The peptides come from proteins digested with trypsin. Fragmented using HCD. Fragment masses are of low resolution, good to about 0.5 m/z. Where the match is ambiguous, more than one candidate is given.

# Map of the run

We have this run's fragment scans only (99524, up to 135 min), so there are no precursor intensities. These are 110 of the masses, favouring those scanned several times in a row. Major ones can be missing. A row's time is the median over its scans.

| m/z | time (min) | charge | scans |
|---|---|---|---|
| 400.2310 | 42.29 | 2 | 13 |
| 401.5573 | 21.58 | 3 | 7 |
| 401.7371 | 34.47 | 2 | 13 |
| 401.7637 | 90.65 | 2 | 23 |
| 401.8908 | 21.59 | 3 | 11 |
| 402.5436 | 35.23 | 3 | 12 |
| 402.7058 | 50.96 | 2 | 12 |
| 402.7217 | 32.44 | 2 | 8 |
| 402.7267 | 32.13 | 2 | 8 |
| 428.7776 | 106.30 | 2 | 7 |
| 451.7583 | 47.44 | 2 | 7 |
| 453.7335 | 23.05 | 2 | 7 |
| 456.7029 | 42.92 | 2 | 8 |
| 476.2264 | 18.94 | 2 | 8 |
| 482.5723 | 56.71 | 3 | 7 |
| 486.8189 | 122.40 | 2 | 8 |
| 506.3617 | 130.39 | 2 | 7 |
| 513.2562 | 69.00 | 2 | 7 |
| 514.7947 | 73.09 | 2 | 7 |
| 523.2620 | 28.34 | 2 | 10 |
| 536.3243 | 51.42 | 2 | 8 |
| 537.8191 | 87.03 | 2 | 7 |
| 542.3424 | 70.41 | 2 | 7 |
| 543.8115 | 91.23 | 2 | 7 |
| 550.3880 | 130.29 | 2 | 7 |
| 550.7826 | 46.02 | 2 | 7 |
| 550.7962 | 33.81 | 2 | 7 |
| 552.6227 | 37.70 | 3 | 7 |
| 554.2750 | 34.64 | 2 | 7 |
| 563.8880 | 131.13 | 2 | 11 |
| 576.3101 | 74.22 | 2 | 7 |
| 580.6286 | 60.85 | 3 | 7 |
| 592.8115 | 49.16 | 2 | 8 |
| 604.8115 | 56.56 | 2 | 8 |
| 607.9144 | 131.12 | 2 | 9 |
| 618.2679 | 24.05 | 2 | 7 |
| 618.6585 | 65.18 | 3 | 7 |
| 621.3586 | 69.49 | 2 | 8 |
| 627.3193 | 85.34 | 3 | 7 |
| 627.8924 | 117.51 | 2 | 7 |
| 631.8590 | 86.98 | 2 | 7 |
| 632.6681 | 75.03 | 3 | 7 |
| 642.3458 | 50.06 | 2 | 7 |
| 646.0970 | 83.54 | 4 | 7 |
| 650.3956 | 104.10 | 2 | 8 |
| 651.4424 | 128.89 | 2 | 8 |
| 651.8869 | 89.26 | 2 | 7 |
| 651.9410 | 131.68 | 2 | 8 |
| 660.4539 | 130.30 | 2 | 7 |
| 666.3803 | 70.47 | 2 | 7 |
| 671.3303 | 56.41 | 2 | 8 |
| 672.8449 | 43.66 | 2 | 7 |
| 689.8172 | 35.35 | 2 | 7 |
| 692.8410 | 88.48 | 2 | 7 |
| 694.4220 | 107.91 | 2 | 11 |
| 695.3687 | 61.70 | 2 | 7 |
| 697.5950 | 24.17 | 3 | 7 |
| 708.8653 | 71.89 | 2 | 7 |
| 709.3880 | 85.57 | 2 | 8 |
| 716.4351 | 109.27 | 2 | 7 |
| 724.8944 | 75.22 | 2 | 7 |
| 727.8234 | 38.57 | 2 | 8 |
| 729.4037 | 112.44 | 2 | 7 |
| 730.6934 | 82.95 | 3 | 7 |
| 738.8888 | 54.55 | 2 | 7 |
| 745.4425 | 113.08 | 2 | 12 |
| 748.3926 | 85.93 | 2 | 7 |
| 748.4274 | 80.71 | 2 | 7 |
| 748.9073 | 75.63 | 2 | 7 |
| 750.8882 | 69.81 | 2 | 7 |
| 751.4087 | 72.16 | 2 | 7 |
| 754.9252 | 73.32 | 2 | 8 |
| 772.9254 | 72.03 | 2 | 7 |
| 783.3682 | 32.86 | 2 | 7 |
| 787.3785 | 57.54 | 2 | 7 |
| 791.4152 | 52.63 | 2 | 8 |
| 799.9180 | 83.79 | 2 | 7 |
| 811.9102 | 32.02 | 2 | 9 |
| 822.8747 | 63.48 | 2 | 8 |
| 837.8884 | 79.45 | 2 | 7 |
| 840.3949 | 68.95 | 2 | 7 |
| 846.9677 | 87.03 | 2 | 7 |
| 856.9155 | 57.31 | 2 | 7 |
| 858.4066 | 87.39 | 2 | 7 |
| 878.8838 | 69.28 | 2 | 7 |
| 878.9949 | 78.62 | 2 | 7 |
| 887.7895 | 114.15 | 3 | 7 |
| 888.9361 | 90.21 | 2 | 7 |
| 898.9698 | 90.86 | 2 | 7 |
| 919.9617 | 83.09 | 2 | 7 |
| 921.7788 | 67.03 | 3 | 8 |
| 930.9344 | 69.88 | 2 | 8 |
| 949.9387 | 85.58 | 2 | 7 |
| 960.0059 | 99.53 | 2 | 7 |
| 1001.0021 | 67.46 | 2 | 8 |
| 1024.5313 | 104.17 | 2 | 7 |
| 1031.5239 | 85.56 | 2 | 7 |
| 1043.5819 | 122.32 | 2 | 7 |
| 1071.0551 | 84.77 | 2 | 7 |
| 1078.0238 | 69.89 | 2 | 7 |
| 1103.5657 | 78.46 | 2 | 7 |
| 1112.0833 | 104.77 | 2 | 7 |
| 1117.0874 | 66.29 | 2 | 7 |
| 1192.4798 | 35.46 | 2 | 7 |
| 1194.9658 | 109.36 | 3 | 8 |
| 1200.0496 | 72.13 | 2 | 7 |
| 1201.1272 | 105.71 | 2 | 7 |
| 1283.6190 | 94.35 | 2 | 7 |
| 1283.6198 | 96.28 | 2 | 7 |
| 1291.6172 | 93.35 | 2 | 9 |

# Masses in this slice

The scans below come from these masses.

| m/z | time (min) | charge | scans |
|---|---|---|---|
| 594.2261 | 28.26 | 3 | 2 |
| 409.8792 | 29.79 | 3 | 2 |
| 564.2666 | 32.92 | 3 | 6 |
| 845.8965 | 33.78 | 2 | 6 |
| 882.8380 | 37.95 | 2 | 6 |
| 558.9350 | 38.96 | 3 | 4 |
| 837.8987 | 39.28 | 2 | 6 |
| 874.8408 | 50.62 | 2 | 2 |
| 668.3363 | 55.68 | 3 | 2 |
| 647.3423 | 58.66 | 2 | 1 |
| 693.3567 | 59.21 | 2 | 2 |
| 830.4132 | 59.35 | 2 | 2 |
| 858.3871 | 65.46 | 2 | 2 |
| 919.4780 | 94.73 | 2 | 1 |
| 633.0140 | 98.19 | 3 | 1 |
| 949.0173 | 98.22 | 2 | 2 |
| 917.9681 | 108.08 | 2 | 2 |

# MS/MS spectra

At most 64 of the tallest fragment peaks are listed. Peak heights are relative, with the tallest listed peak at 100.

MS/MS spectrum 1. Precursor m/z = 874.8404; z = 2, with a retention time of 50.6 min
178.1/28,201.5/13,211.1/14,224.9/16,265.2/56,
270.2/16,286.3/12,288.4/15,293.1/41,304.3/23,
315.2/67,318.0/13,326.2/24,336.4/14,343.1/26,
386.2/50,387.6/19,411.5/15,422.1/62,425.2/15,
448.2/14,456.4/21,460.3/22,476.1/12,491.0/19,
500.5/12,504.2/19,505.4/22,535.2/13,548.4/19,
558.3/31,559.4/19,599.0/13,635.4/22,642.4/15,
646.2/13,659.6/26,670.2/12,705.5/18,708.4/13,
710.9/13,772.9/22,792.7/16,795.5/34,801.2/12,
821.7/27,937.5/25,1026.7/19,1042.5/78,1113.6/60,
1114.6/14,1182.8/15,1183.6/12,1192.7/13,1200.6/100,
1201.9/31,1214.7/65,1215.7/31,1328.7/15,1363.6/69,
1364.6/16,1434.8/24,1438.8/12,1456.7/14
Candidate peptides:
1) ADQAYSSEMMDTDER [99%]
Peak assignments: 286.3 is y2-H2O, 304.3 is y2, 315.2 is b3, 386.2 is b4, 635.4 is y5, 1113.6 is y9, 1200.6 is y10, 1363.6 is y11, 1364.6 is y11 M+1, 1434.8 is y12

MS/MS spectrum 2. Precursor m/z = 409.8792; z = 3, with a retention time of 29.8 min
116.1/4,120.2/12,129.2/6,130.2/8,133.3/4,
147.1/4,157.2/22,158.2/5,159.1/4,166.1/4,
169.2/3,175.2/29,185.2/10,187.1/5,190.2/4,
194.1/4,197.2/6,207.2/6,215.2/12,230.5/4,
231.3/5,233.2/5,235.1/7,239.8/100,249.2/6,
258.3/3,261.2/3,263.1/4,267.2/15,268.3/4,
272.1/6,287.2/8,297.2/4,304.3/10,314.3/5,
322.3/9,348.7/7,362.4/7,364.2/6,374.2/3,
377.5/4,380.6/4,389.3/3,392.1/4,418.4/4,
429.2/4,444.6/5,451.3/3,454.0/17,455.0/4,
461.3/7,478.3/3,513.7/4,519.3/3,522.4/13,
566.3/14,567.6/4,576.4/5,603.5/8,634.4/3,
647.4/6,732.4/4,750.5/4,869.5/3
Candidate peptides:
1) SPHEIADFRR [99%]
Peak assignments: 120.2 is Imm-F, 157.2 is a2 or y1-H2O, 175.2 is y1, 185.2 is b2, 239.8 is y3(2+), 304.3 is b3-H2O, 322.3 is b3, 389.3 is y6(2+), 451.3 is b4, 454.0 is y7(2+), 478.3 is y3, 522.4 is y8(2+), 750.5 is b7

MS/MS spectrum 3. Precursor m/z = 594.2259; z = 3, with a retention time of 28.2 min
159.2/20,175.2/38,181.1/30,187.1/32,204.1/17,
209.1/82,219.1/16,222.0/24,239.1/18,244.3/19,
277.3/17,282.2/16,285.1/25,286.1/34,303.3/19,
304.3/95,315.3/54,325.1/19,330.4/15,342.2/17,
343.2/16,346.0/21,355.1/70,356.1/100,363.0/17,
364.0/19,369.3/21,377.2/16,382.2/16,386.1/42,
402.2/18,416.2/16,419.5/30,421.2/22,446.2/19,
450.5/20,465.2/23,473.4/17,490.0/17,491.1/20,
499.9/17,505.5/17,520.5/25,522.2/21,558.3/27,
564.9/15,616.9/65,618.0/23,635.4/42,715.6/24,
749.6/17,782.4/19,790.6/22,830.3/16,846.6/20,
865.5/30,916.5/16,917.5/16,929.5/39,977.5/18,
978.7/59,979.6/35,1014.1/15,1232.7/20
Against scan 1, the neutral mass is about 31.99 Da heavier. The peaks in common include that scan's b3, b4, y2 and y5. Shifted by that mass: that scan's y10 to 1232.7.
Candidate peptides:
1) ADQAYSSEM[Oxidation]M[Oxidation]DTDER [99%]
Peak assignments: 159.2 is a2, 175.2 is y1, 187.1 is b2, 304.3 is y2, 315.3 is b3, 369.3 is b4-NH3, 386.1 is b4, 419.5 is y3, 465.2 is y7(2+), 520.5 is y4, 616.9 is y10(2+), 635.4 is y5, 782.4 is y6, 846.6 is y14-H2O(2+), 929.5 is y7, 1232.7 is y10

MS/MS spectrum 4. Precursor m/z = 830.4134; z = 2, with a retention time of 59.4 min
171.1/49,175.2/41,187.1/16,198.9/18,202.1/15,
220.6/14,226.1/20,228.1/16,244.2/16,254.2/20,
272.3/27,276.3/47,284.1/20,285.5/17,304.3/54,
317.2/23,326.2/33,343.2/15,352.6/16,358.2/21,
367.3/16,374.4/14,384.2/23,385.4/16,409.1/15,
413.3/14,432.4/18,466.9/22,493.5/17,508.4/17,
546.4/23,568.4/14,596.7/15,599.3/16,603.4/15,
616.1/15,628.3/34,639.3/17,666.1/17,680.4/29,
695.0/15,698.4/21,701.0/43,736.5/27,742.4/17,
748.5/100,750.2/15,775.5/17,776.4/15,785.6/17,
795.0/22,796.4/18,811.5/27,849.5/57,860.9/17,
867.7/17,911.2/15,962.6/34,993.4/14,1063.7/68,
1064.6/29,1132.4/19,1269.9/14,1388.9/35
Candidate peptides:
1) VATPDLTLTGGQSDER [99%]
Peak assignments: 171.1 is b2, 175.2 is y1, 244.2 is a3, 254.2 is b3-H2O, 272.3 is b3, 304.3 is y2, 695.0 is y13(2+), 698.4 is b7, 748.5 is y7, 811.5 is b8, 849.5 is y8, 962.6 is y9, 1063.7 is y10, 1064.6 is y10 M+1, 1388.9 is y13

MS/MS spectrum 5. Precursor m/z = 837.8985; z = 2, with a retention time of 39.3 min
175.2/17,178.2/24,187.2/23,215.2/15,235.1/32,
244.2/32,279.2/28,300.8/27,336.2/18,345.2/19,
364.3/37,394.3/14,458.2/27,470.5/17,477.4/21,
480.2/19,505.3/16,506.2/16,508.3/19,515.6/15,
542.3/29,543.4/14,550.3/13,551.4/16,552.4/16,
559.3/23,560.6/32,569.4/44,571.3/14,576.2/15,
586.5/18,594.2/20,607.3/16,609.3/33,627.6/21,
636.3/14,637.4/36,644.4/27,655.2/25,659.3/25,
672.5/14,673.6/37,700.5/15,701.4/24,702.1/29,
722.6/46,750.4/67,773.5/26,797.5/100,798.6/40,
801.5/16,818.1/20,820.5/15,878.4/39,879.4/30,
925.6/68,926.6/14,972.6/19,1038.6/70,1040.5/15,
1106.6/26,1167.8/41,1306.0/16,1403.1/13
Candidate peptides:
1) SGEPHELQPMPPAER [99%]
Peak assignments: 175.2 is y1, 508.3 is b5, 551.4 is y5-H2O, 552.4 is y5-NH3, 569.4 is y5, 637.4 is b6, 700.5 is y6, 750.4 is b7, 797.5 is y7, 798.6 is y7 M+1, 878.4 is b8, 925.6 is y8, 926.6 is y8 M+1, 1038.6 is y9, 1106.6 is b10, 1167.8 is y10

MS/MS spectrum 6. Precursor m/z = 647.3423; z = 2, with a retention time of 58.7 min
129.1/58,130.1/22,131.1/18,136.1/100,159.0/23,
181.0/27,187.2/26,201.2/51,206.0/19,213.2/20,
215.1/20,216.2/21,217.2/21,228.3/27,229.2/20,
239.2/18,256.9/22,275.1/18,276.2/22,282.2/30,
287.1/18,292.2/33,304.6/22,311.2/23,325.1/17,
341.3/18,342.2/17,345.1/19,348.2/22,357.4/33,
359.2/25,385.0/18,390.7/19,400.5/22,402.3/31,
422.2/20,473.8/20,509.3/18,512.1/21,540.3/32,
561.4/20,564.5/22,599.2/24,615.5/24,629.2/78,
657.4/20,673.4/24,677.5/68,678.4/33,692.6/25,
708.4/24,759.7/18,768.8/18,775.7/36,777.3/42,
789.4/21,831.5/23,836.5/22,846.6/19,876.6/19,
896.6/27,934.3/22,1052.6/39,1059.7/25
Candidate peptides: not identified

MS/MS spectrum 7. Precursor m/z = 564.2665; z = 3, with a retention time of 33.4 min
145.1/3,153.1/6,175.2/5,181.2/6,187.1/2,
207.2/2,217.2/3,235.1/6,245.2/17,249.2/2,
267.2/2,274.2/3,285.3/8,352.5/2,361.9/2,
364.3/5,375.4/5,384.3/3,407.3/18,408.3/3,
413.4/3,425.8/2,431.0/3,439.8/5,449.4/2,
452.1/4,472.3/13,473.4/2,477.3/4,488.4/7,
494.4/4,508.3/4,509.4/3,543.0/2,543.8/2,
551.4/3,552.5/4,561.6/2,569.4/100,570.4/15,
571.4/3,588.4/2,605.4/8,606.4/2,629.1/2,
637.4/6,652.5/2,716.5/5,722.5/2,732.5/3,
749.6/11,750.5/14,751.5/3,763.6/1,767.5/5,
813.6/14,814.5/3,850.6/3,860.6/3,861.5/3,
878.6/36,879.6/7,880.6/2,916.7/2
Compared with scan 5, this peptide measures about 16.00 Da heavier. Shared peaks include that scan's b5, b6, b7, b8, y1 and y5. Shifted by that mass: that scan's y6 to 716.5, y7 to 813.6.
Candidate peptides:
1) SGEPHELQPM[Oxidation]PPAER [99%]
Peak assignments: 145.1 is b2, 175.2 is y1, 274.2 is b3, 285.3 is y5(2+), 375.4 is y3, 407.3 is y7(2+), 439.8 is b8(2+), 472.3 is y4, 473.4 is y4 M+1, 488.4 is b9(2+), 508.3 is b5, 569.4 is y5, 570.4 is y5 M+1, 637.4 is b6, 716.5 is y6, 732.5 is b7-H2O, 750.5 is b7, 751.5 is b7 M+1, 813.6 is y7, 814.5 is y7 M+1, 878.6 is b8, 879.6 is b8 M+1

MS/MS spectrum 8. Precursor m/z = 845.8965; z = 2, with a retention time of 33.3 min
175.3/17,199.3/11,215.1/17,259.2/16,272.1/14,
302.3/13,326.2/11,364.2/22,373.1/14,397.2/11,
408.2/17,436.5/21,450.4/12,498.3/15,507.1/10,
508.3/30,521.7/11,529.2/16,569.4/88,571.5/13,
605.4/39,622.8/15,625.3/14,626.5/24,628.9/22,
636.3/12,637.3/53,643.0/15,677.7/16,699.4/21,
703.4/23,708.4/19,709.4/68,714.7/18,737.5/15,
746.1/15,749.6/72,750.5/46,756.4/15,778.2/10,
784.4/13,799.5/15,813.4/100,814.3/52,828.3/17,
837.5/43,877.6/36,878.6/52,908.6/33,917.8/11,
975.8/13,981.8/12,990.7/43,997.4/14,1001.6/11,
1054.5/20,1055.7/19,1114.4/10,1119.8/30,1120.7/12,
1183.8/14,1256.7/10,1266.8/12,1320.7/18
The same neutral mass as scan 7, in a different charge state and at about the same time. The peaks in common include that scan's b5, b6, b8, y1, y5 and y7.
Candidate peptides:
1) SGEPHELQPM[Oxidation]PPAER [99%]
Peak assignments: 175.3 is y1, 508.3 is b5, 569.4 is y5, 637.3 is b6, 699.4 is y6-NH3, 709.4 is y12(2+), 813.4 is y7, 814.3 is y7 M+1, 878.6 is b8, 1054.5 is y9, 1320.7 is y11

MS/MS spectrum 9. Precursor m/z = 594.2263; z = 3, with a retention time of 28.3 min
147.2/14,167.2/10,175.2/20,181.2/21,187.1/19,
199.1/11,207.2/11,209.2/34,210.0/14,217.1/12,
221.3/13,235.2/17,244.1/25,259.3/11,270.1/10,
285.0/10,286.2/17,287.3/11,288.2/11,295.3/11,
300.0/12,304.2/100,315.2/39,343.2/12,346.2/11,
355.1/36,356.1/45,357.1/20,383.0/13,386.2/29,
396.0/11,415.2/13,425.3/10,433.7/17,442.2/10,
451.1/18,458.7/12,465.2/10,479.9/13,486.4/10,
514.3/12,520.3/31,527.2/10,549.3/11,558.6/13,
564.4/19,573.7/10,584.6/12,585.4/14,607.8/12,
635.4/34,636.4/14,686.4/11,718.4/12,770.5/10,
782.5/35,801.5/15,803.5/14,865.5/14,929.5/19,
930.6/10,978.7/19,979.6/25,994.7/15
Same precursor as scan 3 and at about the same time. Shared peaks include that scan's b4, y1, y2, y4, y5, y6, y7 and y7(2+).
Candidate peptides:
1) ADQAYSSEM[Oxidation]M[Oxidation]DTDER [99%]
Peak assignments: 175.2 is y1, 187.1 is b2, 286.2 is y2-H2O, 304.2 is y2, 315.2 is b3, 386.2 is b4, 465.2 is y7(2+), 520.3 is y4, 549.3 is b5, 635.4 is y5, 636.4 is y5 M+1, 782.5 is y6, 929.5 is y7, 930.6 is y7 M+1

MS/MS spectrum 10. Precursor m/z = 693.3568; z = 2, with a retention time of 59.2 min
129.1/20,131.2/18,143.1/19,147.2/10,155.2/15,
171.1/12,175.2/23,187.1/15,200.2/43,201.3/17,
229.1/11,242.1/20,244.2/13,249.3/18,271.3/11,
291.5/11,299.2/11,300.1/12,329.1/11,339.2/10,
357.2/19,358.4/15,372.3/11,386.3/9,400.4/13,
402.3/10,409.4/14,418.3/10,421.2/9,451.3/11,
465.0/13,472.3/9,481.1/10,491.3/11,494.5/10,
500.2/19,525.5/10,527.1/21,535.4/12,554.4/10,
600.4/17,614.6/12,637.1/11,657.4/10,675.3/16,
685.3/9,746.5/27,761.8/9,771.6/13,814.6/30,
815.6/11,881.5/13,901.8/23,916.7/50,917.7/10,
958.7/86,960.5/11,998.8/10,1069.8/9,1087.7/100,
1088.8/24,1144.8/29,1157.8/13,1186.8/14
Candidate peptides:
1) GAAVEGSTVYLYR [99%]
Peak assignments: 129.1 is b2, 175.2 is y1, 200.2 is b3, 271.3 is a4, 299.2 is b4, 400.4 is a5, 451.3 is y3 or y7(2+), 554.4 is b7-H2O, 814.6 is y6, 815.6 is y6 M+1, 958.7 is y8, 1087.7 is y9, 1088.8 is y9 M+1, 1186.8 is y10

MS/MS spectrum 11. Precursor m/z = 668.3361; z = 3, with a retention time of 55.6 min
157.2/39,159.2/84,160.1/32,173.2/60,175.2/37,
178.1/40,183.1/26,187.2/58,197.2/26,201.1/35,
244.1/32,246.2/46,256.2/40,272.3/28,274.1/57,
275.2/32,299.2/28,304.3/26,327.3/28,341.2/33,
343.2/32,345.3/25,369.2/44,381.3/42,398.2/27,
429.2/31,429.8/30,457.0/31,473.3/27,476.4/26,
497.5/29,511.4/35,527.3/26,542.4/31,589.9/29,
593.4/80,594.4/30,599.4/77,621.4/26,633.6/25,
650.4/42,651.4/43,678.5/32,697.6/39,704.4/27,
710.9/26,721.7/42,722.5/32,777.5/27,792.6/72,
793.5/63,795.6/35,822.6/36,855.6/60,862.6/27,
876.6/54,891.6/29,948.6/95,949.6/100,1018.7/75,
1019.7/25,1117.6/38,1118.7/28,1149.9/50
Candidate peptides:
1) LSAAQASQEVYGTSVAGHAR [99%]
Peak assignments: 157.2 is y1-H2O, 173.2 is a2, 175.2 is y1, 201.1 is b2, 246.2 is y2, 272.3 is b3, 343.2 is b4, 511.4 is y5, 542.4 is b6, 697.6 is y7 or b14(2+), 855.6 is y9, 1018.7 is y10, 1019.7 is y10 M+1, 1117.6 is y11, 1118.7 is y11 M+1

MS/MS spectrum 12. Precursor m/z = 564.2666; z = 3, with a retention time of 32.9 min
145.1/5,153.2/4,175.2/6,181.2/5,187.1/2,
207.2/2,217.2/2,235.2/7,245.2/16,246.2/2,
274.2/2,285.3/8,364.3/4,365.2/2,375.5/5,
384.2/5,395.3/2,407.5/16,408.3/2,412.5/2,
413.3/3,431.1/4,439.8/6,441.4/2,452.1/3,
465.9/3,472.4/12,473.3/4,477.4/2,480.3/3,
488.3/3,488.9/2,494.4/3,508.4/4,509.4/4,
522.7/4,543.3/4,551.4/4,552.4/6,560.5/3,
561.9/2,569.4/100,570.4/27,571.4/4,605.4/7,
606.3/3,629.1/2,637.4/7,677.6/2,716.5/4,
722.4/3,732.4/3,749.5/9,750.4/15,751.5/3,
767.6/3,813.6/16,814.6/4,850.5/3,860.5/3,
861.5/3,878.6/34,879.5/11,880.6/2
Same precursor as scan 7. The peaks in common include scan 7's b8, b8(2+), y1, y4, y5, y6, y7 and y7(2+).
Candidate peptides:
1) SGEPHELQPM[Oxidation]PPAER [99%]
Peak assignments: 145.1 is b2, 175.2 is y1, 274.2 is b3, 407.5 is y7(2+), 439.8 is b8(2+), 472.4 is y4, 473.3 is y4 M+1, 508.4 is b5, 552.4 is y5-NH3, 561.9 is b10(2+), 569.4 is y5, 570.4 is y5 M+1, 637.4 is b6, 716.5 is y6, 750.4 is b7, 751.5 is b7 M+1, 813.6 is y7, 814.6 is y7 M+1, 878.6 is b8, 879.5 is b8 M+1

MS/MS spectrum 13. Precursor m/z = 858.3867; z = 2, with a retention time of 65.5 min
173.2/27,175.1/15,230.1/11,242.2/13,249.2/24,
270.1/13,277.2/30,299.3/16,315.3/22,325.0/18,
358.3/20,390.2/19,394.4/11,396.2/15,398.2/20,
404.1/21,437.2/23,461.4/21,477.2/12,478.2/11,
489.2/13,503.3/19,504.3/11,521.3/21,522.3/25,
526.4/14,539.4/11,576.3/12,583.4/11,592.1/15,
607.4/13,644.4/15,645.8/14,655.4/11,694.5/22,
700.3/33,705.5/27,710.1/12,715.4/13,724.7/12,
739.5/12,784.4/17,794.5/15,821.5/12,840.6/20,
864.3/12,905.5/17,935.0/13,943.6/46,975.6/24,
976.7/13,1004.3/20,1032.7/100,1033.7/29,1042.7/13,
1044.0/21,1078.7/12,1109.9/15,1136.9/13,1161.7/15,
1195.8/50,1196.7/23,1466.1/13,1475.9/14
Candidate peptides:
1) DGANYYGPYPDASAVR [99%]
Peak assignments: 173.2 is b2, 358.3 is b4, 503.3 is b5-H2O or y5, 521.3 is b5, 715.4 is y7, 821.5 is b8-NH3, 975.6 is y9, 976.7 is y9 M+1, 1032.7 is y10, 1033.7 is y10 M+1, 1195.8 is y11, 1196.7 is y11 M+1

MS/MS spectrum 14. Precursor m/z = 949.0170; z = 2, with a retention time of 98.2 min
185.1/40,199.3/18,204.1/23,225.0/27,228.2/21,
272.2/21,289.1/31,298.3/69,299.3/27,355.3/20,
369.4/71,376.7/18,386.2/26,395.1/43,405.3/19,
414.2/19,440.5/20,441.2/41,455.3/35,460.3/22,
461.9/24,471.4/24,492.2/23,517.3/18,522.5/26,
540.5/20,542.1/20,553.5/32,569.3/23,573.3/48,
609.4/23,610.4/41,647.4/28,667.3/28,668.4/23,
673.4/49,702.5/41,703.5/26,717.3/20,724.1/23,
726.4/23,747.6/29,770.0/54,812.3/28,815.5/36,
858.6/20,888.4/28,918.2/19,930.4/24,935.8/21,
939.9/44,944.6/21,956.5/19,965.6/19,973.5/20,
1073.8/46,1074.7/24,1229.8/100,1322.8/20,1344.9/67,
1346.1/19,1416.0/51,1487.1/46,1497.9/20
Candidate peptides:
1) IAILAADGVEEIELTSPR [99%]
Peak assignments: 185.1 is b2, 272.2 is y2, 298.3 is b3, 460.3 is y4, 553.5 is b6, 573.3 is y5, 702.5 is y6, 815.5 is y7, 939.9 is prec-H2O(2+), 944.6 is y8, 1073.8 is y9, 1074.7 is y9 M+1, 1229.8 is y11, 1344.9 is y12, 1346.1 is y12 M+1, 1416.0 is y13, 1487.1 is y14

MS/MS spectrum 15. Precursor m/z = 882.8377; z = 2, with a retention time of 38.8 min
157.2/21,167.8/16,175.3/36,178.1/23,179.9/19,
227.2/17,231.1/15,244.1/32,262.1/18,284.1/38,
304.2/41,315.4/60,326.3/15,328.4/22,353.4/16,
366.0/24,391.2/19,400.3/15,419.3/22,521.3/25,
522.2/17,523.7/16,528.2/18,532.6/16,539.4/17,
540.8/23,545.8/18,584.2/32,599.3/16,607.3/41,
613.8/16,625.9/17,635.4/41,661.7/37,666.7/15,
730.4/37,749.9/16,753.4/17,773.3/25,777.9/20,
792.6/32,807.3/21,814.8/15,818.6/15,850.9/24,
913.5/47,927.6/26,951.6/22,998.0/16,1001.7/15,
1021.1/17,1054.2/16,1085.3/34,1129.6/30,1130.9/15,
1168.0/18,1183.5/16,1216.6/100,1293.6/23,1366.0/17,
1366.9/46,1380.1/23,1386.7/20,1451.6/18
Against scan 3, the neutral mass is about 16.00 Da lighter. Shared peaks include that scan's b3, y1, y2, y3 and y5. Moved by the same mass: scan 3's y7 to 913.5, y10 to 1216.6.
Candidate peptides:
1) ADQAYSSEMM[Oxidation]DTDER [55%]
2) ADQAYSSEM[Oxidation]MDTDER [40%]
Peak assignments, assuming the first: 157.2 is y1-H2O, 175.3 is y1, 304.2 is y2, 315.4 is b3, 419.3 is y3, 521.3 is a5, 635.4 is y5, 913.5 is y7, 1129.6 is y9, 1216.6 is y10

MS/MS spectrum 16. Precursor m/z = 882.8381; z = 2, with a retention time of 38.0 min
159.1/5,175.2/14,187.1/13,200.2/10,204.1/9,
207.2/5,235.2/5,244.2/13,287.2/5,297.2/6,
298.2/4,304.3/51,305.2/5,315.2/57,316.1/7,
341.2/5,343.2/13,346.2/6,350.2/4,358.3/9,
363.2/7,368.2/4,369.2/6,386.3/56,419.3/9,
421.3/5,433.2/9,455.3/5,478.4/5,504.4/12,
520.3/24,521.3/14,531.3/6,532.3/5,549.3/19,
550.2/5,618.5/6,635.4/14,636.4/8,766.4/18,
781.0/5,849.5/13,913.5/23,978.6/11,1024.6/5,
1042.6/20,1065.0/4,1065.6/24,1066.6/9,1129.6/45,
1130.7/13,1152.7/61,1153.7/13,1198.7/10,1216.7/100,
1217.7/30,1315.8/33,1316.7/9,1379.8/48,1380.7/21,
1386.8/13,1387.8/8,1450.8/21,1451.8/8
Relative to scan 3, this peptide measures about 15.99 Da lighter. Recurring here: that scan's b2, b3, b4, y1, y2, y3, y4 and y5. Moved by the same mass: that scan's y6 to 766.4, y7 to 913.5, y10 to 1216.7.
Candidate peptides:
1) ADQAYSSEM[Oxidation]MDTDER [90%]
2) ADQAYSSEMM[Oxidation]DTDER [10%]
Peak assignments, assuming the first: 159.1 is a2, 175.2 is y1, 187.1 is b2, 297.2 is b3-H2O, 304.3 is y2, 315.2 is b3, 358.3 is a4, 368.2 is b4-H2O, 369.2 is b4-NH3, 386.3 is b4, 419.3 is y3, 520.3 is y4, 531.3 is b5-H2O, 549.3 is b5, 550.2 is b5 M+1, 618.5 is b6-H2O, 635.4 is y5, 636.4 is b6, 766.4 is y6, 781.0 is y13-H2O(2+), 913.5 is y7, 1024.6 is y8-H2O, 1042.6 is y8, 1129.6 is y9, 1130.7 is y9 M+1, 1216.7 is y10, 1217.7 is y10 M+1, 1379.8 is y11, 1380.7 is y11 M+1, 1450.8 is y12, 1451.8 is y12 M+1

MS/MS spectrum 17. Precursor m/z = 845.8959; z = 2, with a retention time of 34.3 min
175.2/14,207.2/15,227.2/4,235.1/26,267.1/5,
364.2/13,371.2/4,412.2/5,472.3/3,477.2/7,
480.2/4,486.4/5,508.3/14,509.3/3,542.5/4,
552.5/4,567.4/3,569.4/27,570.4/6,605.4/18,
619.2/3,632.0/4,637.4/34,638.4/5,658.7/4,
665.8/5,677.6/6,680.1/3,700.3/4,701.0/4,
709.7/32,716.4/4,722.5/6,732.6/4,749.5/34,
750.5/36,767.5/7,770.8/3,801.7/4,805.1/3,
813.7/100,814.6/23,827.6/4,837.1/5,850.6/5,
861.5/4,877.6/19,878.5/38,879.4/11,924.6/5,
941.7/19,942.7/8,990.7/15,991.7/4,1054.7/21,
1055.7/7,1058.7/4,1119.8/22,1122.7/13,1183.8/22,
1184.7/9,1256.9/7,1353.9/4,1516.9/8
Same neutral mass as scan 7, in a different charge state. Recurring here: that scan's b6, b7, b8, y1, y4, y5, y6 and y7.
Candidate peptides:
1) SGEPHELQPM[Oxidation]PPAER [99%]
Peak assignments: 175.2 is y1, 371.2 is b4, 472.3 is y4, 508.3 is b5, 509.3 is b5 M+1, 552.5 is y5-NH3, 569.4 is y5, 570.4 is y5 M+1, 637.4 is b6, 638.4 is b6 M+1, 709.7 is y12(2+), 716.4 is y6, 722.5 is a7, 732.6 is b7-H2O, 750.5 is b7, 813.7 is y7, 814.6 is y7 M+1, 837.1 is prec-H2O(2+), 850.6 is a8, 861.5 is b8-NH3, 878.5 is b8, 879.4 is b8 M+1, 924.6 is y8-NH3, 941.7 is y8, 942.7 is y8 M+1, 1054.7 is y9, 1055.7 is y9 M+1, 1122.7 is b10, 1183.8 is y10, 1184.7 is y10 M+1, 1516.9 is b14

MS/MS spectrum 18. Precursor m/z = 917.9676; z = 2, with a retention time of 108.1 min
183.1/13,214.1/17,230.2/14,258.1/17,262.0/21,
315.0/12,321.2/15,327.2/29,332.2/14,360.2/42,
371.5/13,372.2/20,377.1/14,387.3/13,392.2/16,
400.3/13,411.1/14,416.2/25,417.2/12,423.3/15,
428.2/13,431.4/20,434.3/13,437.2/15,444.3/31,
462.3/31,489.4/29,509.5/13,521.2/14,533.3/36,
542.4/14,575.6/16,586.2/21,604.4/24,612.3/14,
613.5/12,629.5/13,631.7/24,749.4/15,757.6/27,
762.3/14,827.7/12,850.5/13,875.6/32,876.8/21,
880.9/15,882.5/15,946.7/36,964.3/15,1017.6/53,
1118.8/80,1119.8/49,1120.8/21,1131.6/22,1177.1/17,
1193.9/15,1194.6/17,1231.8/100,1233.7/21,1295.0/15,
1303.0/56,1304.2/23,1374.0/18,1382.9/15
Candidate peptides:
1) AGFDAAAITAALNDASLSR [99%]
Peak assignments: 258.1 is b3-H2O, 434.3 is a5, 444.3 is b5-H2O, 462.3 is b5 or y4, 509.5 is y10(2+), 533.3 is b6 or y5, 604.4 is b7, 762.3 is y7, 875.6 is y8, 882.5 is y18(2+), 946.7 is y9, 1017.6 is y10, 1118.8 is y11, 1119.8 is y11 M+1, 1231.8 is y12, 1303.0 is y13, 1374.0 is y14 or b15

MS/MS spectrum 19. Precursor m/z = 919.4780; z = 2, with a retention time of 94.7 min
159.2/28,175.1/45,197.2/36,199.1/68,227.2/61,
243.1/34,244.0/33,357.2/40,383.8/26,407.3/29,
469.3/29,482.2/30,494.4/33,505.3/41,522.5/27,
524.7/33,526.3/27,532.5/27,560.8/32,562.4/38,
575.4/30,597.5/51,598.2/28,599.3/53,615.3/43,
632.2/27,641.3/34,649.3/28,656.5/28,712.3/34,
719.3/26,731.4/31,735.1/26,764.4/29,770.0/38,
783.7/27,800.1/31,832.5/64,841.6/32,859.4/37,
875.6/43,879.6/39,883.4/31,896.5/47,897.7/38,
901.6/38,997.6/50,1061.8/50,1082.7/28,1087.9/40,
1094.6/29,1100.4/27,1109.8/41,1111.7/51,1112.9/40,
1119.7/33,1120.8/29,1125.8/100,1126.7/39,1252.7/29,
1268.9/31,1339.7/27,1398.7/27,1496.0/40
Candidate peptides:
1) EIVQELGATLAYGM[Oxidation]VAR picked at isotope +1 [99%]
Peak assignments: 175.1 is y1, 243.1 is b2, 599.3 is b5, 712.3 is y6 or b6, 783.7 is y7, 896.5 is y8, 997.6 is y9, 1125.8 is y11 or b11, 1496.0 is y14

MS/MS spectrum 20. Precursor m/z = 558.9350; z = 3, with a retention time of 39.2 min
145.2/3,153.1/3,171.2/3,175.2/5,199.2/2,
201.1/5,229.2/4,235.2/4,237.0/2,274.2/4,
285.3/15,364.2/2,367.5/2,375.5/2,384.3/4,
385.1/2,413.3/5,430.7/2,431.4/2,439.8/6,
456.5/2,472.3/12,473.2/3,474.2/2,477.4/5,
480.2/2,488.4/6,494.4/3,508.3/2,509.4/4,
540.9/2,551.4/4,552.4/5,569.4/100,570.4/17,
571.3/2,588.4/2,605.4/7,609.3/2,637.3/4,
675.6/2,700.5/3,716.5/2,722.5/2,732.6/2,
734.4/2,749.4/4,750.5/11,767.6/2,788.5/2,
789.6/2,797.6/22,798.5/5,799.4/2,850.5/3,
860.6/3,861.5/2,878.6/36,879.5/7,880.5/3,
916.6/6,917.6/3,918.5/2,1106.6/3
The same neutral mass as scan 5, at another charge and at about the same time. The peaks in common include that scan's b6, b7, b8, b10, y1, y5, y6 and y7.
Candidate peptides:
1) SGEPHELQPMPPAER [99%]
Peak assignments: 145.2 is b2, 175.2 is y1, 274.2 is b3, 285.3 is y5(2+), 439.8 is b8(2+), 472.3 is y4, 473.2 is y4 M+1, 488.4 is b9(2+), 508.3 is b5, 551.4 is y5-H2O, 552.4 is y5-NH3, 569.4 is y5, 570.4 is y5 M+1, 637.3 is b6, 700.5 is y6, 750.5 is b7, 797.6 is y7, 798.5 is y7 M+1, 878.6 is b8, 879.5 is b8 M+1, 1106.6 is b10

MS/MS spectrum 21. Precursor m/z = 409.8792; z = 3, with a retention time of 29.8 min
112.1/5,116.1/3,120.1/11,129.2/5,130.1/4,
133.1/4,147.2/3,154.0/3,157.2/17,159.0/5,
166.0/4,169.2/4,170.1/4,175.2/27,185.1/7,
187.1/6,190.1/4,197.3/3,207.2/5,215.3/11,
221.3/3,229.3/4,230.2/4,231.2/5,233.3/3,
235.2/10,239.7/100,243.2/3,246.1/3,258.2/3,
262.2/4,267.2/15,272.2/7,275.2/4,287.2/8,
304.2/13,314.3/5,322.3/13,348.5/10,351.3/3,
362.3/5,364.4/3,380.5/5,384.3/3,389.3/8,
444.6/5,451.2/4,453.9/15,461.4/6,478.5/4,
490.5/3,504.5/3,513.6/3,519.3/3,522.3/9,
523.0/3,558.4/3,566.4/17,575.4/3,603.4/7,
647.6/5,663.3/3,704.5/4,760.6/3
The same precursor as scan 2 and at about the same time. Shared peaks include scan 2's b3, b4, y1, y3, y3(2+), y6(2+), y7(2+) and y8(2+).
Candidate peptides:
1) SPHEIADFRR [99%]
Peak assignments: 120.1 is Imm-F, 157.2 is a2 or y1-H2O, 175.2 is y1, 185.1 is b2, 239.7 is y3(2+), 304.2 is b3-H2O, 322.3 is b3, 389.3 is y6(2+), 451.2 is b4, 453.9 is y7(2+), 478.5 is y3, 522.3 is y8(2+)

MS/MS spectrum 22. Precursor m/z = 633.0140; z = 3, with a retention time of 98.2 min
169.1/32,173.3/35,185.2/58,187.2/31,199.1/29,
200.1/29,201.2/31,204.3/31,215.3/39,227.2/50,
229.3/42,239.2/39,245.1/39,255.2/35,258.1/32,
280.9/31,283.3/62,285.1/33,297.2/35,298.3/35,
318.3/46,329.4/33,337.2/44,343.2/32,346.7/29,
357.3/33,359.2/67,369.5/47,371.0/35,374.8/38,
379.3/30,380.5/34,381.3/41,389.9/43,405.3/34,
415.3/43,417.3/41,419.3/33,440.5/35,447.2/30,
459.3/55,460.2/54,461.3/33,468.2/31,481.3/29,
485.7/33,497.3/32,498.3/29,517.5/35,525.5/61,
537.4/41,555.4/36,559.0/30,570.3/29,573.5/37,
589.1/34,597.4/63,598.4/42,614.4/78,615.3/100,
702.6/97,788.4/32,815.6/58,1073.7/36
Same neutral mass as scan 14, at another charge and at about the same time. Recurring here: that scan's b2, b3, y5, y6, y7 and y9.
Candidate peptides:
1) IAILAADGVEEIELTSPR [99%]
Peak assignments: 185.2 is b2, 298.3 is b3, 359.2 is y3, 537.4 is y9(2+), 573.5 is y5, 615.3 is y11(2+), 702.6 is y6, 815.6 is y7, 1073.7 is y9

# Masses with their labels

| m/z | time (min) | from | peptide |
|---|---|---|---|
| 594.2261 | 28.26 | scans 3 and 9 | ADQAYSSEM[Oxidation]M[Oxidation]DTDER |
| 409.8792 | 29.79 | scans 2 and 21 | SPHEIADFRR |
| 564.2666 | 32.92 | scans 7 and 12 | SGEPHELQPM[Oxidation]PPAER |
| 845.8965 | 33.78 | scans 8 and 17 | SGEPHELQPM[Oxidation]PPAER |
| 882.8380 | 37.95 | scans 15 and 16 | ADQAYSSEM[Oxidation]MDTDER (site uncertain) |
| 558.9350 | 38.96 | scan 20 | SGEPHELQPMPPAER |
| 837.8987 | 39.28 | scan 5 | SGEPHELQPMPPAER |
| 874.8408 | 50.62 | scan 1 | ADQAYSSEMMDTDER |
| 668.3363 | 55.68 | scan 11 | LSAAQASQEVYGTSVAGHAR |
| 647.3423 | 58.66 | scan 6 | no label |
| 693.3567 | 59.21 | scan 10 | GAAVEGSTVYLYR |
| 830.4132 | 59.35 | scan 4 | VATPDLTLTGGQSDER |
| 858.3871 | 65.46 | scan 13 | DGANYYGPYPDASAVR |
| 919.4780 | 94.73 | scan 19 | EIVQELGATLAYGM[Oxidation]VAR picked at isotope +1 |
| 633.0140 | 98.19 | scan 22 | IAILAADGVEEIELTSPR |
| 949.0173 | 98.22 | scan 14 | IAILAADGVEEIELTSPR |
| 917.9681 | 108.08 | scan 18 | AGFDAAAITAALNDASLSR |